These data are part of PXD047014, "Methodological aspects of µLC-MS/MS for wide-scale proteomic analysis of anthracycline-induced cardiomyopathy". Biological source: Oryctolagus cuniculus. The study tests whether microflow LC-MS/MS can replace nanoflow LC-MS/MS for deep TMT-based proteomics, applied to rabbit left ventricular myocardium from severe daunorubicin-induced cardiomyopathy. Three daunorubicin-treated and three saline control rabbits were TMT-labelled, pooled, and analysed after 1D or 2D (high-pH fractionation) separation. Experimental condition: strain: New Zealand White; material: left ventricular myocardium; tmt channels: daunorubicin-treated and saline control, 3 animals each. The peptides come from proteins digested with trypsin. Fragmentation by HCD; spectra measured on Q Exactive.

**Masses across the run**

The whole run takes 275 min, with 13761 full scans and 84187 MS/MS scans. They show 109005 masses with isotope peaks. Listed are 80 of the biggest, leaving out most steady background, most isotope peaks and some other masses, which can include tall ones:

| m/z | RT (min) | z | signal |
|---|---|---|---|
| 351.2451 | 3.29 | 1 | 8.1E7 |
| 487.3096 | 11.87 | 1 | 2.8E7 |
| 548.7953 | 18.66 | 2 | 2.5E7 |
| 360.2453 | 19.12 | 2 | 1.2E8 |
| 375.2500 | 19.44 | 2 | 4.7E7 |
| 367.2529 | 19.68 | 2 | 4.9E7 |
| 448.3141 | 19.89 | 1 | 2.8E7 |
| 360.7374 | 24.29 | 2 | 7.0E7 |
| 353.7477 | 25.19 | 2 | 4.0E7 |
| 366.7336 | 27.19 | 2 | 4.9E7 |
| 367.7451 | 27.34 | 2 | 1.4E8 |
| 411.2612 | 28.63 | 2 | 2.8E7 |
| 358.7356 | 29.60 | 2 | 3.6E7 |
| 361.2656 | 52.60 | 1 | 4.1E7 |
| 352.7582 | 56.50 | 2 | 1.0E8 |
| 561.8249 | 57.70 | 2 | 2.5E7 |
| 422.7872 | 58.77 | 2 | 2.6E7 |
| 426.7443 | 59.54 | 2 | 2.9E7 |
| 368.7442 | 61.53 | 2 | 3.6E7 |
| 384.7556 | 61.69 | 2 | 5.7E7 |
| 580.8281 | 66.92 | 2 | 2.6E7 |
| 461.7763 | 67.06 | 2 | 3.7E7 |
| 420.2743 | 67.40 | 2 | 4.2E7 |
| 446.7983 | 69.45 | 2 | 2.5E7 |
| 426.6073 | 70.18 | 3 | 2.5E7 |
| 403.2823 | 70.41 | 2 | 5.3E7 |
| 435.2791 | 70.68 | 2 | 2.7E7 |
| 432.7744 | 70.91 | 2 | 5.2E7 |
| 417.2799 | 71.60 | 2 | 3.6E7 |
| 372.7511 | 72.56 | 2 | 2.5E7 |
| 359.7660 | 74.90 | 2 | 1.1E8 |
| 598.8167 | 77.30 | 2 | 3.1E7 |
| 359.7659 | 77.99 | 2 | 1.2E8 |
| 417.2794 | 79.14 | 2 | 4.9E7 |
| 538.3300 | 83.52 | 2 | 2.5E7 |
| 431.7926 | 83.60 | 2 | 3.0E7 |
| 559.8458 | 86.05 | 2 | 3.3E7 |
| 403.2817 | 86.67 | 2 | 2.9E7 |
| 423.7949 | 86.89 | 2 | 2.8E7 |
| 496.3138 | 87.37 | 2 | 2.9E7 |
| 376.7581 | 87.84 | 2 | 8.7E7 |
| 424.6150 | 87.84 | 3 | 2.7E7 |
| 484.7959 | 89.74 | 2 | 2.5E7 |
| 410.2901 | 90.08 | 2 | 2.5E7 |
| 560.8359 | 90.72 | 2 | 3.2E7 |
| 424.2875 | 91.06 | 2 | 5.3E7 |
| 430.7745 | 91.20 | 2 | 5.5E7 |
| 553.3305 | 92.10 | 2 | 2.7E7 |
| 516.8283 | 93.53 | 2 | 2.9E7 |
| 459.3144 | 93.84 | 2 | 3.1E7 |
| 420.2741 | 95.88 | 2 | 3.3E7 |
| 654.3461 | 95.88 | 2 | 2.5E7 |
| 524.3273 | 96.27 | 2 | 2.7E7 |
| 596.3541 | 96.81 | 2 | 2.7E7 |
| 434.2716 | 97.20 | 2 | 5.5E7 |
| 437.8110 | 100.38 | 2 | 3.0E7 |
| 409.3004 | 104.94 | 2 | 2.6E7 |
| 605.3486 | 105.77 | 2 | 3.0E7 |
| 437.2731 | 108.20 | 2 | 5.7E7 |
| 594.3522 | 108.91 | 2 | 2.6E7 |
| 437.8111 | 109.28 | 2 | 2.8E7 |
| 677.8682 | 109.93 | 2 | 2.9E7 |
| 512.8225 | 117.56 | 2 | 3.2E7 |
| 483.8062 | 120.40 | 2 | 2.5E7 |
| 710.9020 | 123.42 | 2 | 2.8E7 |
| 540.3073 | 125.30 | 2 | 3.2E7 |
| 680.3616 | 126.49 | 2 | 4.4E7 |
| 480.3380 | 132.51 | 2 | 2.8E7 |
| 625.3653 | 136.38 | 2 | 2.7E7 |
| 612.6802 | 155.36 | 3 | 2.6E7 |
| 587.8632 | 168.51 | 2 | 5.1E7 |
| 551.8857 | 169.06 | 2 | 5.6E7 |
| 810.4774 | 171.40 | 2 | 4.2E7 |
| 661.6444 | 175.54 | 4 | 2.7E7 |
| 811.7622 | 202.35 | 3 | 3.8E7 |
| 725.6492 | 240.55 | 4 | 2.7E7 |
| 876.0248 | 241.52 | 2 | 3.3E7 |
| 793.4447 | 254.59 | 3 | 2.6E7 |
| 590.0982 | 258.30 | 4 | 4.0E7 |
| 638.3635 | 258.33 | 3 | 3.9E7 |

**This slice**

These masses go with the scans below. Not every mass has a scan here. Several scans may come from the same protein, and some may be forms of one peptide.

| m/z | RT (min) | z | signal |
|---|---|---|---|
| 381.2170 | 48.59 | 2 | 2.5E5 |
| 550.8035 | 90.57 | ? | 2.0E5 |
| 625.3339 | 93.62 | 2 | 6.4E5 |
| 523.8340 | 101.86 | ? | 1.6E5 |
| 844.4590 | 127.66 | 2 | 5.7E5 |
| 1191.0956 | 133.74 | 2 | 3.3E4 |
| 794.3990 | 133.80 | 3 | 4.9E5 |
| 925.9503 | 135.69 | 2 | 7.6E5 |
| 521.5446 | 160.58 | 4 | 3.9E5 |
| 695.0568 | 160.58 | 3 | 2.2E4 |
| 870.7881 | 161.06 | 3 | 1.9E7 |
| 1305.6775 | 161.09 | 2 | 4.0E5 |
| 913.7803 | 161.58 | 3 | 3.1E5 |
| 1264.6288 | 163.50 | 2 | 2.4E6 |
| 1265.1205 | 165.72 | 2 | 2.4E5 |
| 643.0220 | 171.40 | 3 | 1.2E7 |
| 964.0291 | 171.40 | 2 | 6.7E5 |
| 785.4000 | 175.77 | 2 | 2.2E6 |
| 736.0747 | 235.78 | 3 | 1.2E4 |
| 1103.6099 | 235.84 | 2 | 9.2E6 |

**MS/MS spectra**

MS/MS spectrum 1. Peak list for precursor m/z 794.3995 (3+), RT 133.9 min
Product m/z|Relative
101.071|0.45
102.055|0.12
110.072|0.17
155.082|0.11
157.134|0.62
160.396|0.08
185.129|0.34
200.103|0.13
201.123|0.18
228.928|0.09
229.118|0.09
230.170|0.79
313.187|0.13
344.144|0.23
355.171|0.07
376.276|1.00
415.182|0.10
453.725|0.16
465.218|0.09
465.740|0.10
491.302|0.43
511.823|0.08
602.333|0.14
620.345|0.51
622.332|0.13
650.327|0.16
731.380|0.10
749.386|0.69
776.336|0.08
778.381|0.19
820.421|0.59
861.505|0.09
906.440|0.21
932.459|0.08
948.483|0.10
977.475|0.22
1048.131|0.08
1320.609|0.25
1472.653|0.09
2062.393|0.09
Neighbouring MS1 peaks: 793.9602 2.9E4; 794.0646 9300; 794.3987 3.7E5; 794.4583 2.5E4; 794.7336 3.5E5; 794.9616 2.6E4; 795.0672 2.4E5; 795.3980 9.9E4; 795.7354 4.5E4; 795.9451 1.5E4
Suggested sequence: ALQEAHQQALDDLQAEEDK(tmt) [99%]
Source protein: Myosin-7 (MYH7, G1TW48) (or a close relative)
Ion assignments: 376.276 (y1), 491.302 (y2), 620.345 (y3), 749.386 (y4), 820.421 (y5), 948.483 (y6), 185.129 (b2), 313.187 (b3), 650.327 (b6), 778.381 (b7), 906.440 (b8), 453.725 (b8++), 977.475 (b9), 1320.609 (b12), 602.333 (y3-H2O), 731.380 (y4-H2O), 465.740 (y6-H2O++), 157.134 (a2), 622.332 (a6), 200.103 (int QA), 201.123 (int LD-CO), 229.118 (int LD), 344.144 (int LDD), 415.182 (int ALDD), 465.218 (int AHQQ), 101.071 (imm(Q)), 102.055 (imm(E)), 110.072 (imm(H)), 230.170 (intact tag)

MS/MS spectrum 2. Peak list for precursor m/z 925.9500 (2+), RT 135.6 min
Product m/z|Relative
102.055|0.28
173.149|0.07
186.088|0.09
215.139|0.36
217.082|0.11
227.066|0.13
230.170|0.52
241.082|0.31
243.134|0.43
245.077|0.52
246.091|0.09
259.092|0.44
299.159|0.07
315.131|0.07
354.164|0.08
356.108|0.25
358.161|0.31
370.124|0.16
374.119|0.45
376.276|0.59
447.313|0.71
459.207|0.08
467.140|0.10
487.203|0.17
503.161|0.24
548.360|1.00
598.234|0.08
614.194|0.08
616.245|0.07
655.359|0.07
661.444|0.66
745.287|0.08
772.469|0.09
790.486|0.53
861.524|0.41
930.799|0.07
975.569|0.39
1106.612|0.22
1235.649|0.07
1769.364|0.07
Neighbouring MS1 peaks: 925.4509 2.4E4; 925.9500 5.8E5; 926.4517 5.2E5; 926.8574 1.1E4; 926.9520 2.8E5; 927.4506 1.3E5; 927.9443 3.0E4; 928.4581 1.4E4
Suggested sequence: LEDEEEMNAELTAK(tmt) [99%]
Source protein: Myosin-7 (MYH7, G1TW48) (or a close relative)
Ion assignments: 376.276 (y1), 447.313 (y2), 548.360 (y3), 661.444 (y4), 790.486 (y5), 861.524 (y6), 975.569 (y7), 1106.612 (y8), 1235.649 (y9), 243.134 (b2), 358.161 (b3), 487.203 (b4), 616.245 (b5), 745.287 (b6), 772.469 (y5-H2O), 598.234 (b5-H2O), 215.139 (a2), 459.207 (a4), 186.088 (int NA), 217.082 (int ED-CO), 227.066 (int ED-H2O), 241.082 (int EE-H2O), 245.077 (int ED), 246.091 (int MN), 259.092 (int EE), 315.131 (int NAE), 356.108 (int EDE-H2O), 374.119 (int EDE), 503.161 (int EDEE), 102.055 (imm(E)), 230.170 (intact tag)

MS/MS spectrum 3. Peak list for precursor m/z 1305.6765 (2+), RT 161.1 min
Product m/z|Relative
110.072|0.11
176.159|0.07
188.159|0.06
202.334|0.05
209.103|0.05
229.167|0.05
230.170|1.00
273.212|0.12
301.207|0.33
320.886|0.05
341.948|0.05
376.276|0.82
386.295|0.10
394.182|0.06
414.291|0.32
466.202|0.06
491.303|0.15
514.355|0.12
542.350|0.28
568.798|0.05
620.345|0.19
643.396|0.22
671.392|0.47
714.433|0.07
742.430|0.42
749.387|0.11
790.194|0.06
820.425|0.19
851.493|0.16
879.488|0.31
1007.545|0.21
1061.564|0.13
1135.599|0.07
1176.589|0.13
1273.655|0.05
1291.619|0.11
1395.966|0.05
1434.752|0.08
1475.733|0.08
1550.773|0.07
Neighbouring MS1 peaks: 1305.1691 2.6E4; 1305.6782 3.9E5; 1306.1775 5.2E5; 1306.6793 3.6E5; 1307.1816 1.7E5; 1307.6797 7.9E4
Against scan 1, the neutral mass is about 229.16 Da heavier. Shared peaks include that scan's y1, y2, y3, y4 and y5. Shifted by that mass: that scan's b2 to 414.291, b3 to 542.350, b6 to 879.488, b7 to 1007.545, b8 to 1135.599.
Suggested sequence: (tmt)-ALQEAHQQALDDLQAEEDK(tmt) [99%]
Source protein: Myosin-7 (MYH7, G1TW48) (or a close relative)
Ion assignments: 376.276 (y1), 491.303 (y2), 620.345 (y3), 749.387 (y4), 820.425 (y5), 1061.564 (y7), 1176.589 (y8), 1291.619 (y9), 1475.733 (y11), 301.207 (b1), 414.291 (b2), 542.350 (b3), 671.392 (b4), 742.430 (b5), 879.488 (b6), 1007.545 (b7), 1135.599 (b8), 1434.752 (b11), 273.212 (a1), 386.295 (a2), 514.355 (a3), 643.396 (a4), 714.433 (a5), 851.493 (a6), 209.103 (int AH), 394.182 (int HQQ), 466.202 (int QEAH), 110.072 (imm(H)), 230.170 (intact tag)

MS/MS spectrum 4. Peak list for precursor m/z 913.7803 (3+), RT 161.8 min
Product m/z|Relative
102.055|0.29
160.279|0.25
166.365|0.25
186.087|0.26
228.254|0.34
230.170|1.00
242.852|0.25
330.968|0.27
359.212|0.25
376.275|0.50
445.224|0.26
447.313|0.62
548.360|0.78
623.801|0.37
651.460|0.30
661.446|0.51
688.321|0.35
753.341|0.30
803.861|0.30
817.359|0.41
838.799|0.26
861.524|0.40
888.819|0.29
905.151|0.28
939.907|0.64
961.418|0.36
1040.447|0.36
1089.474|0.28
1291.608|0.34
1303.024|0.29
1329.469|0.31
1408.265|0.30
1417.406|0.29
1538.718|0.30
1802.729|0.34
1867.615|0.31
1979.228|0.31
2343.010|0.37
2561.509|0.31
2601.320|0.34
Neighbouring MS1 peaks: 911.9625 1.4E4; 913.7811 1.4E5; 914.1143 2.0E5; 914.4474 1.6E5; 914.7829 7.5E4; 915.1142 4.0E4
Against scan 2, this peptide measures about 888.43 Da heavier. Shared peaks include scan 2's y1, y2, y3, y4 and y6.
Suggested sequence: (tmt)-EMNERLEDEEEMNAELTAK(tmt) [99%]
Source protein: Myosin-7 (MYH7, G1TW48) (or a close relative)
Ion assignments: 376.275 (y1), 447.313 (y2), 548.360 (y3), 661.446 (y4), 861.524 (y6), 359.212 (b1), 445.224 (b5++), 623.801 (b8++), 688.321 (b9++), 817.359 (b11++), 939.907 (b13++), 102.055 (imm(E)), 230.170 (intact tag)

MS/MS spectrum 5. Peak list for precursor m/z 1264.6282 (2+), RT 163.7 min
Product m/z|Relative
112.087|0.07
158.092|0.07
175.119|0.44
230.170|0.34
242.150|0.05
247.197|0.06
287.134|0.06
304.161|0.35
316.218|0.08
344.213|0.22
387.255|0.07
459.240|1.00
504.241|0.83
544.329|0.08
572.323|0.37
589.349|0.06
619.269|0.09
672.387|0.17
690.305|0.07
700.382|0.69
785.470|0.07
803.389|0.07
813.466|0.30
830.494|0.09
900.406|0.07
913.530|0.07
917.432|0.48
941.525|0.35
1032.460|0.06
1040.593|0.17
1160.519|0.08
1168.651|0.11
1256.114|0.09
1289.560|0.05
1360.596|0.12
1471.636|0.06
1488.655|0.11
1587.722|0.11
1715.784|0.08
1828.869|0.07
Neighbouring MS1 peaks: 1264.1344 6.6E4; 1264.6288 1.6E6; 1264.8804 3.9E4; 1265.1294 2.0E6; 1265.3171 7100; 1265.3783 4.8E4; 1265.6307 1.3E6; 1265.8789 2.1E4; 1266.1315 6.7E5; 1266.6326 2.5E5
Suggested sequence: (tmt)-NDLQLQVQAEQDNLADAEER [99%]
Source protein: Myosin-7 (MYH7, G1TW48)
Ion assignments: 175.119 (y1), 304.161 (y2), 504.241 (y4), 619.269 (y5), 690.305 (y6), 803.389 (y7), 917.432 (y8), 1032.460 (y9), 1160.519 (y10), 1289.560 (y11), 1360.596 (y12), 1488.655 (y13), 1587.722 (y14), 1715.784 (y15), 1828.869 (y16), 344.213 (b1), 459.240 (b2), 572.323 (b3), 700.382 (b4), 813.466 (b5), 941.525 (b6), 1040.593 (b7), 1168.651 (b8), 158.092 (y1-NH3), 287.134 (y2-NH3), 900.406 (y8-NH3), 1471.636 (y13-NH3), 316.218 (a1), 544.329 (a3), 672.387 (a4), 785.470 (a5), 913.530 (a6), 1256.114 (parent-NH3++), 242.150 (int LQ), 112.087 (imm(R-NH3)), 230.170 (intact tag)

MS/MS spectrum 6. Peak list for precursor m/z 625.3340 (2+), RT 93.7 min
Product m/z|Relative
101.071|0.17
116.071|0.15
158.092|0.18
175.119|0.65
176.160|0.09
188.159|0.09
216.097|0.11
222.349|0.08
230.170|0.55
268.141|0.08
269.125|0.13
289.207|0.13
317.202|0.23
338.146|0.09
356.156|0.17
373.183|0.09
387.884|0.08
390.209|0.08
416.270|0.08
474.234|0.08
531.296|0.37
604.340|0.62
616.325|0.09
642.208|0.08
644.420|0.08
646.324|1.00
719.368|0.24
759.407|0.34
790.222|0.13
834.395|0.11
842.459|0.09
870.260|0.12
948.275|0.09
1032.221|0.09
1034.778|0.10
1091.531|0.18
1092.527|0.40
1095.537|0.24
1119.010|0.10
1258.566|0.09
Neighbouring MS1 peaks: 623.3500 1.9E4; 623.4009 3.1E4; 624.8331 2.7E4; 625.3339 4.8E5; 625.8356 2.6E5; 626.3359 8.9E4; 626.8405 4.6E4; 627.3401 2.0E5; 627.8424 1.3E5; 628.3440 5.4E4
Suggested sequence: (tmt)-SVN(deam)DLTSQR [99%]
Source protein: Myosin-7 (MYH7, G1TW48)
Ion assignments: 175.119 (y1), 390.209 (y3), 604.340 (y5), 719.368 (y6), 834.395 (y7), 317.202 (b1), 416.270 (b2), 531.296 (b3), 646.324 (b4), 759.407 (b5), 158.092 (y1-NH3), 373.183 (y3-NH3), 474.234 (y4-NH3), 289.207 (a1), 616.325 (parent-H2O++), 216.097 (int SQ), 101.071 (imm(Q)), 230.170 (intact tag)

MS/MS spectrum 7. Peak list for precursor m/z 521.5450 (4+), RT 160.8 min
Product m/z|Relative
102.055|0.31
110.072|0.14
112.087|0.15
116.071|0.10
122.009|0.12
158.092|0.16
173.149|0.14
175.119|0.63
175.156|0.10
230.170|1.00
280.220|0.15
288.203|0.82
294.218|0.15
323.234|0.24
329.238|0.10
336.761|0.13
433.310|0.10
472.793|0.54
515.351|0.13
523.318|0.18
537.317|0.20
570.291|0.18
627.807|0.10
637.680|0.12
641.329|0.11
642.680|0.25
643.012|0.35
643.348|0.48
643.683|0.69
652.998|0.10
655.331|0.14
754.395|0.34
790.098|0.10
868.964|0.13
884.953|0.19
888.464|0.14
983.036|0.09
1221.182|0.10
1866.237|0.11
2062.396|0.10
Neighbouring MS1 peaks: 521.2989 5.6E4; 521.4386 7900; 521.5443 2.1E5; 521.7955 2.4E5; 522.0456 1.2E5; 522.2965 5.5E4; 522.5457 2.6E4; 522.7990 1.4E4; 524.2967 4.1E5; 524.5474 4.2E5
Suggested sequence: (tmt)-K(tmt)LEDEC(mmts)SELK(tmt)R [99%]
Source protein: Myosin-7 (MYH7, G1TW48)
Ion assignments: 175.119 (y1), 323.234 (y3++), 570.291 (y7++), 627.807 (y8++), 294.218 (b1++), 472.793 (b4++), 537.317 (b5++), 655.331 (b7++), 158.092 (y1-NH3), 515.351 (y2-NH3), 102.055 (imm(E)), 112.087 (imm(R-NH3)), 230.170 (intact tag)

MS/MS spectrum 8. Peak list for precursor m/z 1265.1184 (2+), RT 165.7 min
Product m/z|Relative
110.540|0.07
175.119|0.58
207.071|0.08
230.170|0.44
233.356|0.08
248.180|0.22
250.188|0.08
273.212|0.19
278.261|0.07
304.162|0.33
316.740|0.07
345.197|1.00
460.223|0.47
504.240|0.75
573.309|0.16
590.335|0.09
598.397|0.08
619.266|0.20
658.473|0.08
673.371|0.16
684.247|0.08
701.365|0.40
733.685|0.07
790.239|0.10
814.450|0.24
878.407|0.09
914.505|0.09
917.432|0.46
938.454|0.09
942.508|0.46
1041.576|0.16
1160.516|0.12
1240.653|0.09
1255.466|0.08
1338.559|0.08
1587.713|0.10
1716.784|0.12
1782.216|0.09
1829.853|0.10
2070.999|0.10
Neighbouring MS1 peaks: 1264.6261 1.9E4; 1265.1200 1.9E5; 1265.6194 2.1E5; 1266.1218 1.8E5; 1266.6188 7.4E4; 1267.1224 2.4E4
Relative to scan 5, the neutral mass is about 0.98 Da heavier. Shared peaks include scan 5's y1, y2, y4, y5, y8, y10 and y14. Moved by the same mass: that scan's b1 to 345.197, b2 to 460.223, b3 to 573.309, b4 to 701.365, b5 to 814.450.
Suggested sequence: (tmt)-N(deam)DLQLQVQAEQDNLADAEER [99%]
Source protein: Myosin-7 (MYH7, G1TW48)
Ion assignments: 175.119 (y1), 304.162 (y2), 504.240 (y4), 619.266 (y5), 917.432 (y8), 1160.516 (y10), 1587.713 (y14), 345.197 (b1), 460.223 (b2), 573.309 (b3), 701.365 (b4), 814.450 (b5), 942.508 (b6), 1041.576 (b7), 673.371 (a4), 230.170 (intact tag)

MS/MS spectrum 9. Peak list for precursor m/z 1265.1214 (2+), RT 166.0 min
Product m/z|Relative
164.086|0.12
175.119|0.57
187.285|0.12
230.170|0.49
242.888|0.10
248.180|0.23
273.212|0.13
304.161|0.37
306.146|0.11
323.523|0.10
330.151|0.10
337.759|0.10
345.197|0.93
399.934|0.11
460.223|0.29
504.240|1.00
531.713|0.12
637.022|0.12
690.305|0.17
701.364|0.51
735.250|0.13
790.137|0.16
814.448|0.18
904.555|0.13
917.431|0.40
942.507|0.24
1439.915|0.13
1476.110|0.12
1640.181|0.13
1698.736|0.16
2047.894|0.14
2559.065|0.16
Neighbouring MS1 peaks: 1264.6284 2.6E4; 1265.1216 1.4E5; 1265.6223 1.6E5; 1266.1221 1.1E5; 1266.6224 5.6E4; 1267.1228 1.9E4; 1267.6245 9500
The same precursor as scan 8 and at about the same time. The peaks in common include scan 8's b2, b4, b5, b6, y1, y2, y4 and y8.
Suggested sequence: (tmt)-N(deam)DLQLQVQAEQDNLADAEER [99%]
Source protein: Myosin-7 (MYH7, G1TW48)
Ion assignments: 175.119 (y1), 304.161 (y2), 504.240 (y4), 690.305 (y6), 917.431 (y8), 345.197 (b1), 460.223 (b2), 701.364 (b4), 814.448 (b5), 942.507 (b6), 230.170 (intact tag)

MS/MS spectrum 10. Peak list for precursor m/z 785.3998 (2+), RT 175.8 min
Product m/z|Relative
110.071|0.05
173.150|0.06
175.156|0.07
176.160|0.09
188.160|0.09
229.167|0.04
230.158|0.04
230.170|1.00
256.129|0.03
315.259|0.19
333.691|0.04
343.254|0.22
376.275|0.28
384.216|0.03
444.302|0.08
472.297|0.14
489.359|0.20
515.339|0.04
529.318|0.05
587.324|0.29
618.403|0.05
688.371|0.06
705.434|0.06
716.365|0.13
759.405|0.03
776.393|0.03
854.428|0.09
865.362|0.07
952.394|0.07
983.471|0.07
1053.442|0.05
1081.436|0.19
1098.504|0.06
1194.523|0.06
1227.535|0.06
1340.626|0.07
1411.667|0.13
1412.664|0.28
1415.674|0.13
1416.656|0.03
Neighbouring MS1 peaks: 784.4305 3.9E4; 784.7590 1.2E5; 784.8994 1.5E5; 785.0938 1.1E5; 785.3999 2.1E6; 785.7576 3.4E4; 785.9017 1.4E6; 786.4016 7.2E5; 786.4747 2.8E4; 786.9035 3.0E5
Suggested sequence: (tmt)-LEDEC(mmts)SELK(tmt) [99%]
Source protein: Myosin-7 (MYH7, G1TW48) (or a close relative)
Ion assignments: 376.275 (y1), 489.359 (y2), 618.403 (y3), 705.434 (y4), 854.428 (y5), 983.471 (y6), 1098.504 (y7), 1227.535 (y8), 343.254 (b1), 472.297 (b2), 587.324 (b3), 716.365 (b4), 865.362 (b5), 952.394 (b6), 1081.436 (b7), 1194.523 (b8), 315.259 (a1), 444.302 (a2), 688.371 (a4), 1053.442 (a7), 776.393 (parent-H2O++), 230.170 (intact tag)

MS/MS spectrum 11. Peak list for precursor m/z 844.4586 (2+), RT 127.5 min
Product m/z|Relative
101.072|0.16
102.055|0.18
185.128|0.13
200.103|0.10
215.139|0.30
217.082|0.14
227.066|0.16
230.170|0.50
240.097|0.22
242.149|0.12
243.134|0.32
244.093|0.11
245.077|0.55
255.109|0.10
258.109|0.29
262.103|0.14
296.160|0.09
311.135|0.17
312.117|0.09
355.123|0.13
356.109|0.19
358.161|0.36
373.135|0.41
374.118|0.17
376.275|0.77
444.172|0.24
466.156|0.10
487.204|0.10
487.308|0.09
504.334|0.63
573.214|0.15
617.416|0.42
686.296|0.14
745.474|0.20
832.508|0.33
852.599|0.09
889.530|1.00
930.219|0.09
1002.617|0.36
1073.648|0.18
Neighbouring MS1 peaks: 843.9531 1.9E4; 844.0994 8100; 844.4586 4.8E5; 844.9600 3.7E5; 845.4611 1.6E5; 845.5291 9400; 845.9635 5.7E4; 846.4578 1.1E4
Suggested sequence: IEDEQALGSQLQK(tmt) [99%]
Source protein: Myosin-7 (MYH7, G1TW48)
Ion assignments: 376.275 (y1), 504.334 (y2), 617.416 (y3), 745.474 (y4), 832.508 (y5), 889.530 (y6), 1002.617 (y7), 1073.648 (y8), 243.134 (b2), 358.161 (b3), 487.204 (b4), 686.296 (b6), 487.308 (y2-NH3), 215.139 (a2), 185.128 (int AL), 200.103 (int QA), 217.082 (int ED-CO), 227.066 (int ED-H2O), 240.097 (int EQ-H2O), 242.149 (int QL), 245.077 (int ED), 258.109 (int EQ), 355.123 (int DEQ-H2O), 356.109 (int EDE-H2O), 373.135 (int DEQ), 374.118 (int EDE), 444.172 (int DEQA), 101.072 (imm(Q)), 102.055 (imm(E)), 230.170 (intact tag)

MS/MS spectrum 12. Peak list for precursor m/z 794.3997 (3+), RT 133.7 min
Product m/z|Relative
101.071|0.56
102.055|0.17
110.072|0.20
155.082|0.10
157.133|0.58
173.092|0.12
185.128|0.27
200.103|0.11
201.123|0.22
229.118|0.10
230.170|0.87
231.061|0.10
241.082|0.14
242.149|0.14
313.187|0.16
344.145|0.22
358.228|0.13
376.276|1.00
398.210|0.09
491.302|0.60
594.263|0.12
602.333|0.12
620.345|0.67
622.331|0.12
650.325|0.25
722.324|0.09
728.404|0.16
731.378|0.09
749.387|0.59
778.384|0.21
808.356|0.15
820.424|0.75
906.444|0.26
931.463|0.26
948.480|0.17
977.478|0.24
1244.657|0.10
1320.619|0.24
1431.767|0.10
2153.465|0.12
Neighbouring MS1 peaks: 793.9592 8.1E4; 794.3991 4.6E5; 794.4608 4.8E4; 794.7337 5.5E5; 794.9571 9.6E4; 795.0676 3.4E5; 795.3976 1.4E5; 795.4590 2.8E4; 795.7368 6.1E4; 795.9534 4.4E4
The same precursor as scan 1 and at about the same time. Shared peaks include that scan's b9, b12, y1, y2, y3, y4, y5 and y6.
Suggested sequence: ALQEAHQQALDDLQAEEDK(tmt) [99%]
Source protein: Myosin-7 (MYH7, G1TW48) (or a close relative)
Ion assignments: 376.276 (y1), 491.302 (y2), 620.345 (y3), 749.387 (y4), 820.424 (y5), 948.480 (y6), 185.128 (b2), 313.187 (b3), 650.325 (b6), 778.384 (b7), 906.444 (b8), 977.478 (b9), 1320.619 (b12), 602.333 (y3-H2O), 731.378 (y4-H2O), 931.463 (y6-NH3), 157.133 (a2), 622.331 (a6), 200.103 (int QA), 201.123 (int LD-CO), 229.118 (int LD), 231.061 (int DD), 242.149 (int LQ), 344.145 (int LDD), 101.071 (imm(Q)), 102.055 (imm(E)), 110.072 (imm(H)), 230.170 (intact tag)

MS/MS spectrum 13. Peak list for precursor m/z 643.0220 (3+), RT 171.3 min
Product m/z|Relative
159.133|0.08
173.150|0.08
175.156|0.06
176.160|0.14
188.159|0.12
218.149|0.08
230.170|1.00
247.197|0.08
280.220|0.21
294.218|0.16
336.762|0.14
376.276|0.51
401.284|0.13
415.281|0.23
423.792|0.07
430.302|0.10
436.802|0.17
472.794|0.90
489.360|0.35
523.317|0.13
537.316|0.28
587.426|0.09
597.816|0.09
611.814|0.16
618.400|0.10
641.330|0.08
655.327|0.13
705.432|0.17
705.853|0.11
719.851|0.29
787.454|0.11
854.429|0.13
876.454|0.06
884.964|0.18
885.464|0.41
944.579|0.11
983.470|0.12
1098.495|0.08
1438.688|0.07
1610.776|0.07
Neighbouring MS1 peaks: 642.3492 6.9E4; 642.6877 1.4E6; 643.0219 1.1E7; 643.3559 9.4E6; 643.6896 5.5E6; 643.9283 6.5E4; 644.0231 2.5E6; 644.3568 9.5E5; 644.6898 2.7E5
Against scan 7, the neutral mass is about 156.11 Da lighter. Recurring here: scan 7's b1++, b4++, b5++ and b7++.
Suggested sequence: (tmt)-K(tmt)LEDEC(mmts)SELK(tmt) [99%]
Source protein: Myosin-7 (MYH7, G1TW48) (or a close relative)
Ion assignments: 376.276 (y1), 489.360 (y2), 618.400 (y3), 705.432 (y4), 854.429 (y5), 983.470 (y6), 1098.495 (y7), 587.426 (b1), 294.218 (b1++), 415.281 (b3++), 944.579 (b4), 472.794 (b4++), 537.316 (b5++), 611.814 (b6++), 655.327 (b7++), 1438.688 (b8), 719.851 (b8++), 230.170 (intact tag)

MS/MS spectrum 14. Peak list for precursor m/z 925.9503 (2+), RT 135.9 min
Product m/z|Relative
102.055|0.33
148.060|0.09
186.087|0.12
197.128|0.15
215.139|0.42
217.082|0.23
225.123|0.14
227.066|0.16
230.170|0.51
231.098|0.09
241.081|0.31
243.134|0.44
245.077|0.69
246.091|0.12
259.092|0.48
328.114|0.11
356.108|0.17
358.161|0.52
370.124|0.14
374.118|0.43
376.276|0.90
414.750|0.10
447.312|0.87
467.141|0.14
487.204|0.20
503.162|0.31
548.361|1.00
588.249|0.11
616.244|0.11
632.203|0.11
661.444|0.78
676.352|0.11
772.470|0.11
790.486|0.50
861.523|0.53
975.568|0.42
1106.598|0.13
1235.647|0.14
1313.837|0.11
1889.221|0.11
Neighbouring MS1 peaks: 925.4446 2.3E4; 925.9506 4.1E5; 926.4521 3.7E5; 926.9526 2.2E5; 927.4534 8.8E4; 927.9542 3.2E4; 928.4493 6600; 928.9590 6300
The same precursor as scan 2 and at about the same time. The peaks in common include that scan's y2, y3, y4, y5, y6, y7, y8 and y9.
Suggested sequence: LEDEEEMNAELTAK(tmt) [99%]
Source protein: Myosin-7 (MYH7, G1TW48) (or a close relative)
Ion assignments: 376.276 (y1), 447.312 (y2), 548.361 (y3), 661.444 (y4), 790.486 (y5), 861.523 (y6), 975.568 (y7), 1106.598 (y8), 1235.647 (y9), 243.134 (b2), 358.161 (b3), 487.204 (b4), 616.244 (b5), 772.470 (y5-H2O), 225.123 (b2-H2O), 215.139 (a2), 588.249 (a5), 186.087 (int NA), 217.082 (int ED-CO), 227.066 (int ED-H2O), 231.098 (int EE-CO), 241.081 (int EE-H2O), 245.077 (int ED), 246.091 (int MN), 259.092 (int EE), 356.108 (int EDE-H2O), 374.118 (int EDE), 503.162 (int EDEE), 102.055 (imm(E)), 230.170 (intact tag)

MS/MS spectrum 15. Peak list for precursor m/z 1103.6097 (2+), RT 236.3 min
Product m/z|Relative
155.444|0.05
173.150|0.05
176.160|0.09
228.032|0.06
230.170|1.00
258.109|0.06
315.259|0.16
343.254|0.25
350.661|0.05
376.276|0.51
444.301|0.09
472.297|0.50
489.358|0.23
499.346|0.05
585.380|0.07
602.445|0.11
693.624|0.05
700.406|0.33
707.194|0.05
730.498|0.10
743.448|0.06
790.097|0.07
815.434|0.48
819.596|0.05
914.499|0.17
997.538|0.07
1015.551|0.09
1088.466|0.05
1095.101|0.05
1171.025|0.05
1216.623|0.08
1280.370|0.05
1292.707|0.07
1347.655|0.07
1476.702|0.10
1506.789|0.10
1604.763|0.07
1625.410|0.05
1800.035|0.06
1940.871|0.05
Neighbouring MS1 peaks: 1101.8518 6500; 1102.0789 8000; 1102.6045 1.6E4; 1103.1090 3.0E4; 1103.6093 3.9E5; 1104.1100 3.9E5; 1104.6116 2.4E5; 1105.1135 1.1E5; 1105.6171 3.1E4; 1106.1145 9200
Suggested sequence: (tmt)-LELDDVTSNMEQIIK(tmt) [99%]
Source protein: Myosin-7 (MYH7, G1TW48)
Ion assignments: 376.276 (y1), 489.358 (y2), 602.445 (y3), 730.498 (y4), 1292.707 (y9), 1506.789 (y11), 343.254 (b1), 472.297 (b2), 585.380 (b3), 700.406 (b4), 815.434 (b5), 914.499 (b6), 1015.551 (b7), 1216.623 (b9), 1347.655 (b10), 1476.702 (b11), 1604.763 (b12), 997.538 (b7-H2O), 315.259 (a1), 444.301 (a2), 1095.101 (parent-NH3++), 258.109 (int EQ), 230.170 (intact tag)

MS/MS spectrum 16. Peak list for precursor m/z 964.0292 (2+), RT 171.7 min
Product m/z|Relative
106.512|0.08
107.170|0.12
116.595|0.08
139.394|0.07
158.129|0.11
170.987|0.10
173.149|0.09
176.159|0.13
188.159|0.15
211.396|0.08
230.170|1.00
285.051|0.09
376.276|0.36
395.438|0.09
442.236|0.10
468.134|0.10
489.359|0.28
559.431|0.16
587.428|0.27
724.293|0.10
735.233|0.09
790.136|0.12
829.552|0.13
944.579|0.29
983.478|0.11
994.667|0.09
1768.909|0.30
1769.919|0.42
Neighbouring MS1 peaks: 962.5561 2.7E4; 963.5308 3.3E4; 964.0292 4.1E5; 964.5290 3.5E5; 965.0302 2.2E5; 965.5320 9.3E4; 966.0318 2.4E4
The same neutral mass as scan 13, in a different charge state and at about the same time. Recurring here: scan 13's b1, b4, y1, y2 and y6.
Suggested sequence: (tmt)-K(tmt)LEDEC(mmts)SELK(tmt) [99%]
Source protein: Myosin-7 (MYH7, G1TW48) (or a close relative)
Ion assignments: 376.276 (y1), 489.359 (y2), 983.478 (y6), 587.428 (b1), 829.552 (b3), 944.579 (b4), 559.431 (a1), 230.170 (intact tag)

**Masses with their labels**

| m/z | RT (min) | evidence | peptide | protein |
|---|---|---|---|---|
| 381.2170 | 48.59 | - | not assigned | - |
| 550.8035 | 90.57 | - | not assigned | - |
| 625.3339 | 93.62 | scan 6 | (tmt)-SVN(deam)DLTSQR | MYH7 |
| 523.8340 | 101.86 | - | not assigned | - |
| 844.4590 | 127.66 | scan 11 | IEDEQALGSQLQK(tmt) | MYH7 |
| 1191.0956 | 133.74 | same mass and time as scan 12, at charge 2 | ALQEAHQQALDDLQAEEDK(tmt) | MYH7 (or a close relative) |
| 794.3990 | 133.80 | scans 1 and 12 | ALQEAHQQALDDLQAEEDK(tmt) | MYH7 (or a close relative) |
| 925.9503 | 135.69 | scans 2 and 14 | LEDEEEMNAELTAK(tmt) | MYH7 (or a close relative) |
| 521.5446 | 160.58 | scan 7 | (tmt)-K(tmt)LEDEC(mmts)SELK(tmt)R | MYH7 |
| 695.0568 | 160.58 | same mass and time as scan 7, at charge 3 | (tmt)-K(tmt)LEDEC(mmts)SELK(tmt)R | MYH7 |
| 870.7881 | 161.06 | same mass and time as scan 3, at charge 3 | (tmt)-ALQEAHQQALDDLQAEEDK(tmt) | MYH7 (or a close relative) |
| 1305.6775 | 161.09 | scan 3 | (tmt)-ALQEAHQQALDDLQAEEDK(tmt) | MYH7 (or a close relative) |
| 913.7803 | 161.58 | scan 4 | (tmt)-EMNERLEDEEEMNAELTAK(tmt) | MYH7 (or a close relative) |
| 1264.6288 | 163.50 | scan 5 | (tmt)-NDLQLQVQAEQDNLADAEER | MYH7 |
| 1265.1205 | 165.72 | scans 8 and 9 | (tmt)-N(deam)DLQLQVQAEQDNLADAEER | MYH7 |
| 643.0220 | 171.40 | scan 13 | (tmt)-K(tmt)LEDEC(mmts)SELK(tmt) | MYH7 (or a close relative) |
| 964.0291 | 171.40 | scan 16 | (tmt)-K(tmt)LEDEC(mmts)SELK(tmt) | MYH7 (or a close relative) |
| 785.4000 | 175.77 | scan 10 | (tmt)-LEDEC(mmts)SELK(tmt) | MYH7 (or a close relative) |
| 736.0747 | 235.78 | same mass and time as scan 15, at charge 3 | (tmt)-LELDDVTSNMEQIIK(tmt) | MYH7 |
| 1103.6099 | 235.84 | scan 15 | (tmt)-LELDDVTSNMEQIIK(tmt) | MYH7 |

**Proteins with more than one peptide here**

- Scans 1, 2, 3, 4, 5, 6, 7, 8, 9, 10, 11, 12, 13, 14, 15 and 16: 10 peptides of Myosin-7 (MYH7, G1TW48). These scans cover residues 885-904, 921-939, 942-952, 998-1016, 1094-1106, 1226-1240 and 1269-1277 of its 1935 residues. 5 of the peptides could also come from a close relative.